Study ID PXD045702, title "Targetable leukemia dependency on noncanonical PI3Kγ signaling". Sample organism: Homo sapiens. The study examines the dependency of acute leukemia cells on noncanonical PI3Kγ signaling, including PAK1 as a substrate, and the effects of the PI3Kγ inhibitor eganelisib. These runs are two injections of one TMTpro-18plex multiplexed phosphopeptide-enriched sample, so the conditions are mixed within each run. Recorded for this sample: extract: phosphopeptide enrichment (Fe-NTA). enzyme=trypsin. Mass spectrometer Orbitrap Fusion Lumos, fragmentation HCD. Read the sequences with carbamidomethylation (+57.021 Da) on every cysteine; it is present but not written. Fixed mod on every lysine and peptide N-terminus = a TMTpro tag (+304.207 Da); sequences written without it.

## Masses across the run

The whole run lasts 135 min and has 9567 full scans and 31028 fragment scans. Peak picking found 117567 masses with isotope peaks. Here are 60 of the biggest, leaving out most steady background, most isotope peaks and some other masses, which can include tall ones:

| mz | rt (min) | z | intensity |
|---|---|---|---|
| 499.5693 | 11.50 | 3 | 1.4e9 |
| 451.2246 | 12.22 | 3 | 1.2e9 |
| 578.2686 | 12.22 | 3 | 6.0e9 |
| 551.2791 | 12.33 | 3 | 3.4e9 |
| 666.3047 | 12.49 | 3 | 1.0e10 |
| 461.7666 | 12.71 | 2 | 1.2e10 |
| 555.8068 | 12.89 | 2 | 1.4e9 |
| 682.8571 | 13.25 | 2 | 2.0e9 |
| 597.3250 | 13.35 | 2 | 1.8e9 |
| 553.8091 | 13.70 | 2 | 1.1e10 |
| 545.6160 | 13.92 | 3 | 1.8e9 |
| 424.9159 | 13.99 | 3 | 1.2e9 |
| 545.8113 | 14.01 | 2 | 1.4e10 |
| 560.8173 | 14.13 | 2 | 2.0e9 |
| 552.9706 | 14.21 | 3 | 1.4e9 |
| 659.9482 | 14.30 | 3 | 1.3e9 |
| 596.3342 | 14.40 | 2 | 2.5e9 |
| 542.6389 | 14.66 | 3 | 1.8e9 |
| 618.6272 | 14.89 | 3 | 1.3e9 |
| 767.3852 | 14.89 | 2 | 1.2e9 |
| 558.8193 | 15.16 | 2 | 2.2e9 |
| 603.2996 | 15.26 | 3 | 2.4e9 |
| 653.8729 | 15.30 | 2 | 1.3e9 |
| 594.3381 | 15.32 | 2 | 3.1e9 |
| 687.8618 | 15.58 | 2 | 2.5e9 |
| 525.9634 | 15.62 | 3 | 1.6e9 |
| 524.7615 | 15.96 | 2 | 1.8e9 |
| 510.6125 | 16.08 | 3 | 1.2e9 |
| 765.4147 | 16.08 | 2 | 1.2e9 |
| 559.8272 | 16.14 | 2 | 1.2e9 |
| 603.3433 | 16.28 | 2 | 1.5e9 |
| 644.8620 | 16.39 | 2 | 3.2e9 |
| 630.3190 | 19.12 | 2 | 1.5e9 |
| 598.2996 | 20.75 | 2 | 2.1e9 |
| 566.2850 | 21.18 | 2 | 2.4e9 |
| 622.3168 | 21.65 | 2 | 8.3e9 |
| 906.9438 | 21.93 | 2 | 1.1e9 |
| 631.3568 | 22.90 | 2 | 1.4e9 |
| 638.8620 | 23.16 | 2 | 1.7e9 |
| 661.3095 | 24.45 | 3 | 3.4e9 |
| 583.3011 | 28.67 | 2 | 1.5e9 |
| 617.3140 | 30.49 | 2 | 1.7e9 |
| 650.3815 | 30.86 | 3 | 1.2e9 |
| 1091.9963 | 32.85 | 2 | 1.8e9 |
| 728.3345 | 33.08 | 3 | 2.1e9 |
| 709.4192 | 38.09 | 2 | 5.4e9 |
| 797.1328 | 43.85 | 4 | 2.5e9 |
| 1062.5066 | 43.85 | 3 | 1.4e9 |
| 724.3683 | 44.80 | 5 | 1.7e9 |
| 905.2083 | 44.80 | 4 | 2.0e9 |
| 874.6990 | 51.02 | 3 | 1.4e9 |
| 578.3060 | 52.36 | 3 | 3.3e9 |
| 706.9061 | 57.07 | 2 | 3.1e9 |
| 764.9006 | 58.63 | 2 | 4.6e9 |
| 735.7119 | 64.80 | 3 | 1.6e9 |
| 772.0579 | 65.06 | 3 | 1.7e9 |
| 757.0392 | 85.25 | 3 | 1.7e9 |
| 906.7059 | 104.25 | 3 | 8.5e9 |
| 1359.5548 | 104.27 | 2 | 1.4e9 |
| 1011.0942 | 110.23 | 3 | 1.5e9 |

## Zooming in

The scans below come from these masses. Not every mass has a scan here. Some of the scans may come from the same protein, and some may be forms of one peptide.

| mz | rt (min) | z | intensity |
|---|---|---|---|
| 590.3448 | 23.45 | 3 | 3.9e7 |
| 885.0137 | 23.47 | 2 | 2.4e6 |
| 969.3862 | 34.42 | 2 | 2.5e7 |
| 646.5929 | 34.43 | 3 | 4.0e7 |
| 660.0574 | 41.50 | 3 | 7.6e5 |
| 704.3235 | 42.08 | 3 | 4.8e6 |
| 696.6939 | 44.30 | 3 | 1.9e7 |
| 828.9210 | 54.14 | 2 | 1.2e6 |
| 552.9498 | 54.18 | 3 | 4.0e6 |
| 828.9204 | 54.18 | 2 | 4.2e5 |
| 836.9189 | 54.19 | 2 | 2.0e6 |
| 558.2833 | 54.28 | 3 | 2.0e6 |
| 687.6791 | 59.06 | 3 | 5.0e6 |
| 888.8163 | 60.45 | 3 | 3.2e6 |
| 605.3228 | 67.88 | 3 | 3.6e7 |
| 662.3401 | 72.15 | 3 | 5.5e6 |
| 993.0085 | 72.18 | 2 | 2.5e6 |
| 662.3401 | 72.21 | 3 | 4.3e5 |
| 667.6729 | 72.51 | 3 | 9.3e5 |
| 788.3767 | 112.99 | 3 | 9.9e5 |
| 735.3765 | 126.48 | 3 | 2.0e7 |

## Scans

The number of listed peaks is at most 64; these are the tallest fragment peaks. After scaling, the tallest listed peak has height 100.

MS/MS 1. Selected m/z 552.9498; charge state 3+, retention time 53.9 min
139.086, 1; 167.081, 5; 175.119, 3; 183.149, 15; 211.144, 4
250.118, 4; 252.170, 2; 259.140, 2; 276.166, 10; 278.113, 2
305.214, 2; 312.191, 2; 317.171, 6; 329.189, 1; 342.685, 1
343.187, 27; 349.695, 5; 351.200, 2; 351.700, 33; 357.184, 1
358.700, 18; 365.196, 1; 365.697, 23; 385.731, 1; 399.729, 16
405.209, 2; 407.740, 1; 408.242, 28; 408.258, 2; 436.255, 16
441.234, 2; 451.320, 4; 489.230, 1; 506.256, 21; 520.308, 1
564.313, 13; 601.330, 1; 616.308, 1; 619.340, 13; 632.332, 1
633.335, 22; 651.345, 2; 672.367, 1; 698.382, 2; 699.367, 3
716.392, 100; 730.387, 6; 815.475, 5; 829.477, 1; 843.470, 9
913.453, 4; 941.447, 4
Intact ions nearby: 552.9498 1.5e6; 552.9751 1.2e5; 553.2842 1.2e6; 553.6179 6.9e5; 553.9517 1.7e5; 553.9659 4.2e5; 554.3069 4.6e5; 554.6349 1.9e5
Best candidate: MQS(+79.97)PIPLTETR
Est. probability: 99%
From: Cytoplasmic tRNA 2-thiolation protein 2 (CTU2, Q2VPK5)
Fragment matches: y_1 175.119, int(PI-CO) 183.149, int(PI) 211.144, y_2-NH3 259.140, y_2 276.166, cleaved tag 305.214, int(PLT) 312.191, y_6-H2O^2 349.695, y_6^2 358.700, y_3 405.209, a_1 408.258, b_1 436.255, int(PLTE) 441.234, y_4-NH3 489.230, y_4 506.256, b_2 564.313, y_5-H2O 601.330, y_5 619.340, b_3-H3PO4 633.335, y_6-H2O 698.382, y_6-NH3 699.367, y_6 716.392, b_4-H3PO4 730.387, y_7 829.477, b_5-H3PO4 843.470, a_5 913.453, b_5 941.447

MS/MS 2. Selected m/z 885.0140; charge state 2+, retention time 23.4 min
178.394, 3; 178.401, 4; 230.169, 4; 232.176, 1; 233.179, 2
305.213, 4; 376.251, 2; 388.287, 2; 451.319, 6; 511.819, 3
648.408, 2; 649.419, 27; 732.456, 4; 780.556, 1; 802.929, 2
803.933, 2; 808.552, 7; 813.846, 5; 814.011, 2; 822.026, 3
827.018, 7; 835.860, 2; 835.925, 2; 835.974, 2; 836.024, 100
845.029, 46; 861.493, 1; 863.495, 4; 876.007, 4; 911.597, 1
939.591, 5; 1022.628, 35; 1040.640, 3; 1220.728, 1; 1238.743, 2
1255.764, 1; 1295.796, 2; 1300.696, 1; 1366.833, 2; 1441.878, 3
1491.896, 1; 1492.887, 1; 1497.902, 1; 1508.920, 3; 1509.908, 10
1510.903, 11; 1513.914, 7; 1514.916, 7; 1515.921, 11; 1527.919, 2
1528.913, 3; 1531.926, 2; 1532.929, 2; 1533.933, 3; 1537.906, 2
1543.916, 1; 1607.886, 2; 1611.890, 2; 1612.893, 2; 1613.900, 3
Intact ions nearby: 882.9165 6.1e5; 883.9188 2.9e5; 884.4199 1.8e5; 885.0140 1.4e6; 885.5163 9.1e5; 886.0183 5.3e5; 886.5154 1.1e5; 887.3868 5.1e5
Best candidate: AKMT(+79.97)PTK
Est. probability: 99%
From: Treslin (TICRR, Q7Z2Z1) (or a close relative)
Fragment matches: cleaved tag 305.213, b_1 376.251, y_1 451.319, b_4-H3PO4^2 511.819, y_6-H3PO4^2 648.408, y_3 649.419, y_4-H3PO4 732.456, a_2 780.556, b_2 808.552, p-H3PO4^2 836.024, y_5-H3PO4 863.495, p-H2O^2 876.007, a_3 911.597, b_3 939.591, b_4-H3PO4 1022.628, b_6-H3PO4 1220.728, y_6-H3PO4 1295.796, b_6-H2O 1300.696

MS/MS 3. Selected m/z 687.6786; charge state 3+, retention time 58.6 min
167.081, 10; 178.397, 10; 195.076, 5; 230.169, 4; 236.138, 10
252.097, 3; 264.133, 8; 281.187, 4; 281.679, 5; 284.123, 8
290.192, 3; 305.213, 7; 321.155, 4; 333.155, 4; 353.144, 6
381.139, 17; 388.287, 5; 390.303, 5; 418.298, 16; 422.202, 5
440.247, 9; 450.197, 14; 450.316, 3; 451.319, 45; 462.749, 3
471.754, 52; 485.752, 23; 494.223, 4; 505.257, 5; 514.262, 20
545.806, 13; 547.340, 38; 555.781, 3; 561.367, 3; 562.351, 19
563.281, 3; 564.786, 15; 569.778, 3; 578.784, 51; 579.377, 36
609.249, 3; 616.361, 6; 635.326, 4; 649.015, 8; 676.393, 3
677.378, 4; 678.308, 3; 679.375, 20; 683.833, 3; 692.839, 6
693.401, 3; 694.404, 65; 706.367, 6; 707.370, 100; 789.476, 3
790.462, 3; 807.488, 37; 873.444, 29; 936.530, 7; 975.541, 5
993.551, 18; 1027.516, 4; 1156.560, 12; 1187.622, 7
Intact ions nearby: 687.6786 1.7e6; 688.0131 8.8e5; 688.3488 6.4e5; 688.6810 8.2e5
Best candidate: IECPS(+79.97)PGELDQK
Est. probability: 99%
From: Treslin (TICRR, Q7Z2Z1)
Fragment matches: y_2-NH3^2 281.679, int(PGE) 284.123, y_2^2 290.192, cleaved tag 305.213, a_1 390.303, b_1 418.298, y_1 451.319, y_7^2 545.806, b_2 547.340, y_2-H2O 561.367, y_2-NH3 562.351, y_2 579.377, y_3-H2O 676.393, y_3-NH3 677.378, a_3 679.375, y_3 694.404, b_3 707.370, y_4-H2O 789.476, y_4-NH3 790.462, y_4 807.488, b_5-H3PO4 873.444, y_5 936.530, y_6-H2O 975.541, y_6 993.551, b_7-H3PO4 1027.516, b_8-H3PO4 1156.560

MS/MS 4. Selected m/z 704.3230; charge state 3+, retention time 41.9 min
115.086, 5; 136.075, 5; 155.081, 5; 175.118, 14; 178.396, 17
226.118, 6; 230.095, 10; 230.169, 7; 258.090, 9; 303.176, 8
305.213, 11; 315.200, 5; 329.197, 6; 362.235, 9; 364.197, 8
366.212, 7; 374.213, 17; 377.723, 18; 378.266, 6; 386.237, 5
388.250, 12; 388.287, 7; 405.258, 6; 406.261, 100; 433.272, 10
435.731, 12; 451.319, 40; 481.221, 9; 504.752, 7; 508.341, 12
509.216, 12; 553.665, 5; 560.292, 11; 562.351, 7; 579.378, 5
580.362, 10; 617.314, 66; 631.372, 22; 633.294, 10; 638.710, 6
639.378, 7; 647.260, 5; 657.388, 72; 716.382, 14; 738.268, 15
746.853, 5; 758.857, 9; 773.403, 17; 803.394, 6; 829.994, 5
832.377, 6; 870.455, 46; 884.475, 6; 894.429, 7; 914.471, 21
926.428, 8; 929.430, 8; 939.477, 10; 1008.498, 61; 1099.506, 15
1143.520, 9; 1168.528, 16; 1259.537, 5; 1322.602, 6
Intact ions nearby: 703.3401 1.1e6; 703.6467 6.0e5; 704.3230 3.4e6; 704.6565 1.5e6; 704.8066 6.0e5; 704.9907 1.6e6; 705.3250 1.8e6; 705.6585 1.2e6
Best candidate: TPPGPCCS(+79.97)PGVGWAQR
Est. probability: 99%
From: Cytoplasmic tRNA 2-thiolation protein 2 (CTU2, Q2VPK5)
Fragment matches: int(PG) 155.081, y_1 175.118, int(PC-CO) 230.095, int(PC) 258.090, y_2 303.176, cleaved tag 305.213, y_3 374.213, a_1 378.266, b_1 406.261, y_8^2 435.731, int(PPGPC) 509.216, y_4 560.292, y_5 617.314, b_4-H2O 639.378, b_4 657.388, y_6 716.382, y_7 773.403, y_8 870.455, b_6 914.471, y_9-H3PO4 939.477, y_10-H3PO4 1099.506, b_8-H3PO4 1143.520, y_11-H3PO4 1259.537

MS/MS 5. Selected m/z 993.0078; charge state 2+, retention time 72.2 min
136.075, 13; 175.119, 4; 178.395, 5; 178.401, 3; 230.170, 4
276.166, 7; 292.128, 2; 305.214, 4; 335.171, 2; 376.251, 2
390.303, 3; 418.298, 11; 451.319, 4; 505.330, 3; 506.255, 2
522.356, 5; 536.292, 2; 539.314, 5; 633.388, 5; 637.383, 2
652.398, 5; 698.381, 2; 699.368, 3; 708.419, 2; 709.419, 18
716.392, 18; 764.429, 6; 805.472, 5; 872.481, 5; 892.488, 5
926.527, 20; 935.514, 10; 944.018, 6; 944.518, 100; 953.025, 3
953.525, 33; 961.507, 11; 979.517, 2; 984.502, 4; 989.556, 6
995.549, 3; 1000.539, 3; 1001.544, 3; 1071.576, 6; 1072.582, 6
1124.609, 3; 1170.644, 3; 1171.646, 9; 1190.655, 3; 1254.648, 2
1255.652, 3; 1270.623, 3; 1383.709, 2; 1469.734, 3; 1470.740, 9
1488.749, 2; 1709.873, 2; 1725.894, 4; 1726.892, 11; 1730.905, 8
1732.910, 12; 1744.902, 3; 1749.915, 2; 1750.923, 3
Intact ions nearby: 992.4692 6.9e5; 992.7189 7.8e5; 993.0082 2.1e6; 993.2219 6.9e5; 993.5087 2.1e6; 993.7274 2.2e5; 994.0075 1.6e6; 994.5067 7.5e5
Relative to scan 1, this peptide measures about 328.17 Da heavier. Recurring here: scan 1's y_1, y_2, y_4 and y_6. Shifted by that mass: that scan's b_1 to 764.429 (b_4 here), b_2 to 892.488 (b_5 here).
Best candidate: LSQMQS(+79.97)PIPLTETR
Est. probability: 99%
From: Cytoplasmic tRNA 2-thiolation protein 2 (CTU2, Q2VPK5)
Fragment matches: y_1 175.119, y_2 276.166, cleaved tag 305.214, a_1 390.303, b_1 418.298, b_2 505.330, y_4 506.255, b_3 633.388, y_6-H2O 698.381, y_6-NH3 699.368, y_6 716.392, b_4 764.429, b_5 892.488, y_8 926.527, p-H3PO4^2 944.018, b_6-H3PO4 961.507, p-NH3^2 984.502, y_9-H3PO4 995.549, b_8-H3PO4 1171.646, y_11-H3PO4 1254.648, y_13-H3PO4 1469.734

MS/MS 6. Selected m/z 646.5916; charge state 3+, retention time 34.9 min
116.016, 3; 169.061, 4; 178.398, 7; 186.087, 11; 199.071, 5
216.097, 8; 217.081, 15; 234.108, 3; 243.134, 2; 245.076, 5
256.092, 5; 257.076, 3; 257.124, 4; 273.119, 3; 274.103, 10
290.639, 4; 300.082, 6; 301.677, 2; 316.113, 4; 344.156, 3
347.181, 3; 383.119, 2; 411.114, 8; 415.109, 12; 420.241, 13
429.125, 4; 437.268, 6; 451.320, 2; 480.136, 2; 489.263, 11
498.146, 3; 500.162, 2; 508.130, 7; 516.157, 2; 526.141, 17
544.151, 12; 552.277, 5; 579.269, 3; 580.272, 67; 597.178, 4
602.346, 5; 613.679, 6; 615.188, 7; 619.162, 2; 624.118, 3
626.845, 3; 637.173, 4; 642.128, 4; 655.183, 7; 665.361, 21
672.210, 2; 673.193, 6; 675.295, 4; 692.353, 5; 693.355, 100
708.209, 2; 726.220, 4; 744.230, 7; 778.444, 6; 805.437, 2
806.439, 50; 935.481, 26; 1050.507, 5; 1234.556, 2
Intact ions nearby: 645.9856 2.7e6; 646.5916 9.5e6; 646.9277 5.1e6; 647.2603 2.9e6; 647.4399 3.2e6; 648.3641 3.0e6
Best candidate: DCLIEDS(+79.97)DDEAGQS
Est. probability: 99%
From: Cytoplasmic tRNA 2-thiolation protein 2 (CTU2, Q2VPK5)
Fragment matches: int(GQ) 186.087, y_2-H2O 216.097, y_2-NH3 217.081, y_2 234.108, int(IE) 243.134, int(ED) 245.076, int(AGQ) 257.124, y_3-H2O 273.119, y_3-NH3 274.103, int(DEA) 316.113, y_4-H2O 344.156, b_1 420.241, a_2 552.277, b_2 580.272, a_3 665.361, b_3 693.355, a_4 778.444, b_4 806.439, b_5 935.481, b_6 1050.507, b_8-H3PO4 1234.556

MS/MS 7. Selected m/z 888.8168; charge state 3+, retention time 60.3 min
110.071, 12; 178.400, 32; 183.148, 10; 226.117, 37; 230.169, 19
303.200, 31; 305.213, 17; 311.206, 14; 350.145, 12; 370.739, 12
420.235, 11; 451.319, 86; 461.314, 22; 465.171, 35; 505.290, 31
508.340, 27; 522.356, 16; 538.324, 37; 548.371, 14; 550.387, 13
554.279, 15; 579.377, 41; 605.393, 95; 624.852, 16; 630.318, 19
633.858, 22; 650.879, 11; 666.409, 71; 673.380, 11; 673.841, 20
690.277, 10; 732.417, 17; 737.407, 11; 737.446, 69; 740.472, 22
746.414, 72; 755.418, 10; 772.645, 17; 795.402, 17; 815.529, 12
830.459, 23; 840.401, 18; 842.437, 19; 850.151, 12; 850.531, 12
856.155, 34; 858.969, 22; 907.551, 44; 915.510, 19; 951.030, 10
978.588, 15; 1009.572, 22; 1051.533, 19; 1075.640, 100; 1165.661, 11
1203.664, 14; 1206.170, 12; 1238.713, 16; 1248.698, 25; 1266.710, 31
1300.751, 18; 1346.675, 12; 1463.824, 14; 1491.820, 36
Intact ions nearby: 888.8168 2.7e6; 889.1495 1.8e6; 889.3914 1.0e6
Best candidate: RPLS(+79.97)GPDVGTPQPAGLASGAK
Est. probability: 99%
From: Serine/threonine-protein kinase PAK 4 (PAK4, O96013)
Fragment matches: int(PQ) 226.117, cleaved tag 305.213, b_4-H3PO4^2 370.739, y_1 451.319, b_1 461.314, b_7-H3PO4^2 505.290, y_2 522.356, y_9^2 538.324, b_7^2 554.279, y_3 579.377, b_10-H3PO4^2 633.858, y_11^2 650.879, y_4 666.409, b_10-H2O^2 673.841, y_5 737.446, b_4-H3PO4 740.472, b_12-H3PO4^2 746.414, b_12^2 795.402, b_14-H3PO4^2 830.459, y_6 850.531, p-H3PO4^3 856.155, b_15-H3PO4^2 858.969, y_7 907.551, b_16-H3PO4^2 915.510, b_17-H3PO4^2 951.030, y_8 978.588, b_7-H3PO4 1009.572, y_9 1075.640, b_9-H3PO4 1165.661, b_10-H3PO4 1266.710, y_11 1300.751, b_10-H2O 1346.675, b_12-H3PO4 1491.820

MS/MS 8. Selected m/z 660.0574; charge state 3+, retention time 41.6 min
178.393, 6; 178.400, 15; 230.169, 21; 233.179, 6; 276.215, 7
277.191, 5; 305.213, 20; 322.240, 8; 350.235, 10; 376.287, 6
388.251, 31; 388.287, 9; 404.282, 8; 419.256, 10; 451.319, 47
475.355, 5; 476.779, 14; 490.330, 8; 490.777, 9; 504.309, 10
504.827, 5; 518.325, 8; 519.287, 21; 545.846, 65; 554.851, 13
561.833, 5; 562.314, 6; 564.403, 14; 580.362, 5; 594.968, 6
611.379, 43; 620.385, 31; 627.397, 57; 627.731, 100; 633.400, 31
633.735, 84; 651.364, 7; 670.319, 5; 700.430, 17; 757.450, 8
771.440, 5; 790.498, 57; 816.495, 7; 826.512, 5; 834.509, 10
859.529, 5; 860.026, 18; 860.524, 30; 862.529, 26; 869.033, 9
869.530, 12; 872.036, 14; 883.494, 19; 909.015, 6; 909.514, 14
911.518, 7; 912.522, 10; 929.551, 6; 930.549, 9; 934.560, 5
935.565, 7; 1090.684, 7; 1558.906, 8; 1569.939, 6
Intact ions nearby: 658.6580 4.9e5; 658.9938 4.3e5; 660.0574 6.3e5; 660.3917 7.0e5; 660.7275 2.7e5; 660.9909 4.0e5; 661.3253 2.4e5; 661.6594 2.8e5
Best candidate: NVGKT(+79.97)PELK
Est. probability: 80%
Close rivals: something unlisted (prob. 20%)
From: Coiled-coil domain-containing protein 186 (CCDC186, Q7Z3E2), if the peptide is right
Fragment matches: cleaved tag 305.213, b_1 419.256, y_1 451.319, a_2 490.330, b_2 518.325, b_5-H3PO4^2 545.846, y_2 564.403, p-H3PO4^3 627.397, p-H3PO4^3 isotope 627.731, y_4 790.498, b_5-H3PO4 1090.684

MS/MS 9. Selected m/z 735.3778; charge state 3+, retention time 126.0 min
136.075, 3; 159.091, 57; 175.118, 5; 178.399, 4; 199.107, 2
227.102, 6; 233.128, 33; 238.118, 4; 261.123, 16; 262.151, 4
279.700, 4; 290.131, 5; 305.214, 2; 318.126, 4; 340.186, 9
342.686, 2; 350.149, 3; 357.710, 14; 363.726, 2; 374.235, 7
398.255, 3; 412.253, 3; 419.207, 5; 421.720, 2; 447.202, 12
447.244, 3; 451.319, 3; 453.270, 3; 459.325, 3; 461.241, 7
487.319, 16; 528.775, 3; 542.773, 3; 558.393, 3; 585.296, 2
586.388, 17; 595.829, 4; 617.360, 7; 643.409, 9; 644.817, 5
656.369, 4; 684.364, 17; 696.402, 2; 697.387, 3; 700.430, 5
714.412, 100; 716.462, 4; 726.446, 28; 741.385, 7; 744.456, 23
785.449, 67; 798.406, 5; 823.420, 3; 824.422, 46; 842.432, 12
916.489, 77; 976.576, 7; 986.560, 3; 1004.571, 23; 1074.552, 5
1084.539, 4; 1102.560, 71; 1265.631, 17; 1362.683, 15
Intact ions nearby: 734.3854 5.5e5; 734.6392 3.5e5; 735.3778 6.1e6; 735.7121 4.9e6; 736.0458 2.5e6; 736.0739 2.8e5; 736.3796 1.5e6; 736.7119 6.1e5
Best candidate: S(+79.97)LVGTPYWMAPELISR
Est. probability: 99%
From: Serine/threonine-protein kinase PAK 4 (PAK4, O96013)
Fragment matches: Imm-Y 136.075, Imm-W 159.091, y_1 175.118, int(TP) 199.107, int(PE) 227.102, int(PY-CO) 233.128, int(PY) 261.123, y_2 262.151, int(WM-CO) 290.131, cleaved tag 305.214, int(WM) 318.126, int(PEL) 340.186, int(YW) 350.149, y_6^2 357.710, int(PYW) 447.202, int(PELI) 453.270, b_2-H3PO4 487.319, b_2 585.296, b_3-H3PO4 586.388, y_5 617.360, b_4-H3PO4 643.409, a_3 656.369, b_3 684.364, y_6-H2O 696.402, y_6-NH3 697.387, y_6 714.412, b_4 741.385, b_5-H3PO4 744.456, y_7 785.449, b_5-H2O 824.422, b_5 842.432, y_8 916.489, b_7-H3PO4 1004.571, b_7-H2O 1084.539, p^2 1102.560, y_10 1265.631, y_11 1362.683

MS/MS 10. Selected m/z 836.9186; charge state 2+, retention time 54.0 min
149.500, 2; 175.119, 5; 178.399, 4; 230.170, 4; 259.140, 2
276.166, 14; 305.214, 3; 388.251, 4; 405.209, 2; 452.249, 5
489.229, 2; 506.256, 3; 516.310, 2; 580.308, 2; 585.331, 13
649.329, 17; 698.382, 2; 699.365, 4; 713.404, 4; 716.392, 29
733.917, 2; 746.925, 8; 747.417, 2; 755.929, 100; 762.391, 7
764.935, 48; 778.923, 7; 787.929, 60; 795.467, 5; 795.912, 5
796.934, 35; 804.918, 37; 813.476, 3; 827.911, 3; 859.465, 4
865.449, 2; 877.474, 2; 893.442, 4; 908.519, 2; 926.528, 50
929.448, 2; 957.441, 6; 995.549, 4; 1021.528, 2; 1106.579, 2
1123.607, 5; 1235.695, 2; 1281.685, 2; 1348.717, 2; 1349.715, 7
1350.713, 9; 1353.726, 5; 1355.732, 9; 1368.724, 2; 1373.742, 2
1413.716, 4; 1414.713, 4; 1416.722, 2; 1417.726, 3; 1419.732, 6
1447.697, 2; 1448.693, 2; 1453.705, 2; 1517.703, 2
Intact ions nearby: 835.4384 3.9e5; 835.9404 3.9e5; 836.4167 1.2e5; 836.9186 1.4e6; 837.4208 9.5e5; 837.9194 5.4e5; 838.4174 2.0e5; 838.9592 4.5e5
Relative to scan 1, this peptide measures about 16.00 Da heavier. Shared peaks include scan 1's y_1, y_2, y_3, y_4 and y_6. Shifted by that mass: scan 1's b_1 to 452.249, b_2 to 580.308, b_5 to 957.441.
Best candidate: M(+15.99)QS(+79.97)PIPLTETR
Est. probability: 99%
From: Cytoplasmic tRNA 2-thiolation protein 2 (CTU2, Q2VPK5)
Fragment matches: y_1 175.119, y_2-NH3 259.140, y_2 276.166, cleaved tag 305.214, y_3 405.209, b_1 452.249, y_4-NH3 489.229, y_4 506.256, b_2-CH4SO 516.310, b_2 580.308, b_3-H3PO4 649.329, y_6-H2O 698.382, y_6-NH3 699.365, y_6 716.392, p-H3PO4^2 787.929, p-CH4SO^2 804.918, p-H2O^2 827.911, b_5-H3PO4 859.465, b_5-CH4SO 893.442, y_8-H2O 908.519, y_8 926.528, a_5 929.448, b_5 957.441, y_9-H3PO4 995.549, y_10-H3PO4 1123.607

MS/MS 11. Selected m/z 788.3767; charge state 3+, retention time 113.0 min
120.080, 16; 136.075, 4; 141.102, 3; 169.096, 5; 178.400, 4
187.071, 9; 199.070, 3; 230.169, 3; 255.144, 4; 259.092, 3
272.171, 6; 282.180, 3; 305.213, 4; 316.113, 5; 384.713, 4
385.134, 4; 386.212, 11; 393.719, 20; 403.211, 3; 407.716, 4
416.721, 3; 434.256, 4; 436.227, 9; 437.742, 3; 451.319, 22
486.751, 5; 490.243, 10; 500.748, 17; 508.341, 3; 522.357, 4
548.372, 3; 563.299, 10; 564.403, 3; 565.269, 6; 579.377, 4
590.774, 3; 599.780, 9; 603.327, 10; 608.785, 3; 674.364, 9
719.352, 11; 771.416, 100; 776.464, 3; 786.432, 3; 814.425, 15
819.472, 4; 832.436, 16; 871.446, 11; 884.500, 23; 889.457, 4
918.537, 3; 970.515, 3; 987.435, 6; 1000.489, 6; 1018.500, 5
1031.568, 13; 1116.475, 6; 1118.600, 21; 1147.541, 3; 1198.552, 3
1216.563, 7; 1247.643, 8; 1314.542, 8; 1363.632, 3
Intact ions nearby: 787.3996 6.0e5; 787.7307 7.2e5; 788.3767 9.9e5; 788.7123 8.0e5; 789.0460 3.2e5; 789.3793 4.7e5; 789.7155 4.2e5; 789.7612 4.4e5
Best candidate: EESS(+79.97)LGEESFLPALSMPR
Est. probability: 55%
Close rivals: EES(+79.97)SLGEESFLPALSMPR (prob. 40%)
The fragments leave the site open.
From: Treslin (TICRR, Q7Z2Z1)
Fragment matches for the first candidate: Imm-F 120.080, int(PA-CO) 141.102, int(PA) 169.096, int(GE) 187.071, y_2-NH3 255.144, int(EE) 259.092, y_2 272.171, int(LPA) 282.180, cleaved tag 305.213, int(GEE) 316.113, y_7^2 386.212, y_3 403.211, b_1 434.256, y_4 490.243, b_2 563.299, y_5 603.327, y_6 674.364, b_4-H3PO4 719.352, y_7 771.416, b_5-H3PO4 832.436, y_8 884.500, b_6-H3PO4 889.457, b_6 987.435, b_7-H3PO4 1018.500, y_9 1031.568, b_7 1116.475, y_10 1118.600, b_8-H3PO4 1147.541, y_11 1247.643, b_9-H2O 1314.542

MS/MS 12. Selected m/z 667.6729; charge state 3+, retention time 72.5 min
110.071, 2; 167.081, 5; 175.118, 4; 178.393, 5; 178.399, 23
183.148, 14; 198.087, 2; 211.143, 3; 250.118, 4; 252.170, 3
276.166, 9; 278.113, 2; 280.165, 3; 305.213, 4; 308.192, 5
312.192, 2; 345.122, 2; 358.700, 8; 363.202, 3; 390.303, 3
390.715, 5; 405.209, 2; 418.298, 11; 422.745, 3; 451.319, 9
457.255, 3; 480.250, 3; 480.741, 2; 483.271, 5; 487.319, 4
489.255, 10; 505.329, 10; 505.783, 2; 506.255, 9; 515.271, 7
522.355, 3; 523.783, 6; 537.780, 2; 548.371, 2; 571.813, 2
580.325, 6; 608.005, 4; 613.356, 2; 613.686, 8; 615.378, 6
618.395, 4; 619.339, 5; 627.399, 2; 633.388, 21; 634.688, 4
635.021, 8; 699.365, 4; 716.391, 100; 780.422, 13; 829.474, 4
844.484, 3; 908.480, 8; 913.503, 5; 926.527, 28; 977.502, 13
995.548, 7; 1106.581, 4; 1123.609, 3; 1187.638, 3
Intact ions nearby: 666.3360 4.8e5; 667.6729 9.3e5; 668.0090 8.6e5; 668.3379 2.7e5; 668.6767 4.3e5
Against scan 5, this peptide measures about 16.00 Da heavier. The peaks in common include scan 5's b_1, b_2, b_3, y_1, y_2, y_4, y_6 and y_8. Shifted by that mass: scan 5's b_4 to 780.422, b_5 to 908.480.
Best candidate: LSQM(+15.99)QS(+79.97)PIPLTETR
Est. probability: 99%
From: Cytoplasmic tRNA 2-thiolation protein 2 (CTU2, Q2VPK5)
Fragment matches: y_1 175.118, int(PI-CO) 183.148, int(PI) 211.143, y_2 276.166, cleaved tag 305.213, int(PLT) 312.192, y_6^2 358.700, a_1 390.303, y_3 405.209, b_1 418.298, b_2-H2O 487.319, b_2 505.329, y_4 506.255, b_3-H2O 615.378, y_5 619.339, b_3 633.388, y_6-NH3 699.365, y_6 716.391, b_4 780.422, y_7 829.474, b_5-CH4SO 844.484, b_5 908.480, y_8 926.527, b_6-H3PO4 977.502, y_9-H3PO4 995.548, y_10-H3PO4 1123.609, b_8-H3PO4 1187.638

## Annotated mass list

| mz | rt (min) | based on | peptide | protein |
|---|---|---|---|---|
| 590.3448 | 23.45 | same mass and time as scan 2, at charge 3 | AKMT(+79.97)PTK | TICRR (or a close relative) |
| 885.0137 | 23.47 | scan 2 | AKMT(+79.97)PTK | TICRR (or a close relative) |
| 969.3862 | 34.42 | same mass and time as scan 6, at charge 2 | DCLIEDS(+79.97)DDEAGQS | CTU2 |
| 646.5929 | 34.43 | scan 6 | DCLIEDS(+79.97)DDEAGQS | CTU2 |
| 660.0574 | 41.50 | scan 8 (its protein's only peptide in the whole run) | NVGKT(+79.97)PELK (uncertain) | CCDC186, if the peptide is right (rests on one peptide) |
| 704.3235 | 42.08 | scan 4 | TPPGPCCS(+79.97)PGVGWAQR | CTU2 |
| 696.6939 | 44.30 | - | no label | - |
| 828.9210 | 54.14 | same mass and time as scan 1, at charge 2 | MQS(+79.97)PIPLTETR | CTU2 |
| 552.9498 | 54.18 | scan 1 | MQS(+79.97)PIPLTETR | CTU2 |
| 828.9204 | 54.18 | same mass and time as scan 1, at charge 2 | MQS(+79.97)PIPLTETR | CTU2 |
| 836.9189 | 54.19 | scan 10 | M(+15.99)QS(+79.97)PIPLTETR | CTU2 |
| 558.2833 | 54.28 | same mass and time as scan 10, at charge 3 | M(+15.99)QS(+79.97)PIPLTETR | CTU2 |
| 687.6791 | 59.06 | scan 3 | IECPS(+79.97)PGELDQK | TICRR |
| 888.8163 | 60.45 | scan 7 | RPLS(+79.97)GPDVGTPQPAGLASGAK | PAK4 |
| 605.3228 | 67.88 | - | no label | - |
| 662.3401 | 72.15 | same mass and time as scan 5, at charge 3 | LSQMQS(+79.97)PIPLTETR | CTU2 |
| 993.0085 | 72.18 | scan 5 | LSQMQS(+79.97)PIPLTETR | CTU2 |
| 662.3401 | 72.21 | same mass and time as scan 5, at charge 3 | LSQMQS(+79.97)PIPLTETR | CTU2 |
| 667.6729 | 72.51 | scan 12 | LSQM(+15.99)QS(+79.97)PIPLTETR | CTU2 |
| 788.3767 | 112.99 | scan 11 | EESS(+79.97)LGEESFLPALSMPR (site uncertain) | TICRR |
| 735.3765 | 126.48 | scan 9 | S(+79.97)LVGTPYWMAPELISR | PAK4 |

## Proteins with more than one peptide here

- Scans 1, 4, 5, 6, 10 and 12: 4 peptides of Cytoplasmic tRNA 2-thiolation protein 2 (CTU2, Q2VPK5). These scans cover residues 414-443 and 502-515 of its 515 residues.
- Scans 2, 3 and 11: 3 peptides of Treslin (TICRR, Q7Z2Z1). These scans cover residues 1143-1149, 1330-1341 and 1592-1609 of its 1910 residues. 1 of the peptides could also come from a close relative.
- Scans 7 and 9: 2 peptides of Serine/threonine-protein kinase PAK 4 (PAK4, O96013). These scans cover residues 178-198 and 474-489 of its 591 residues.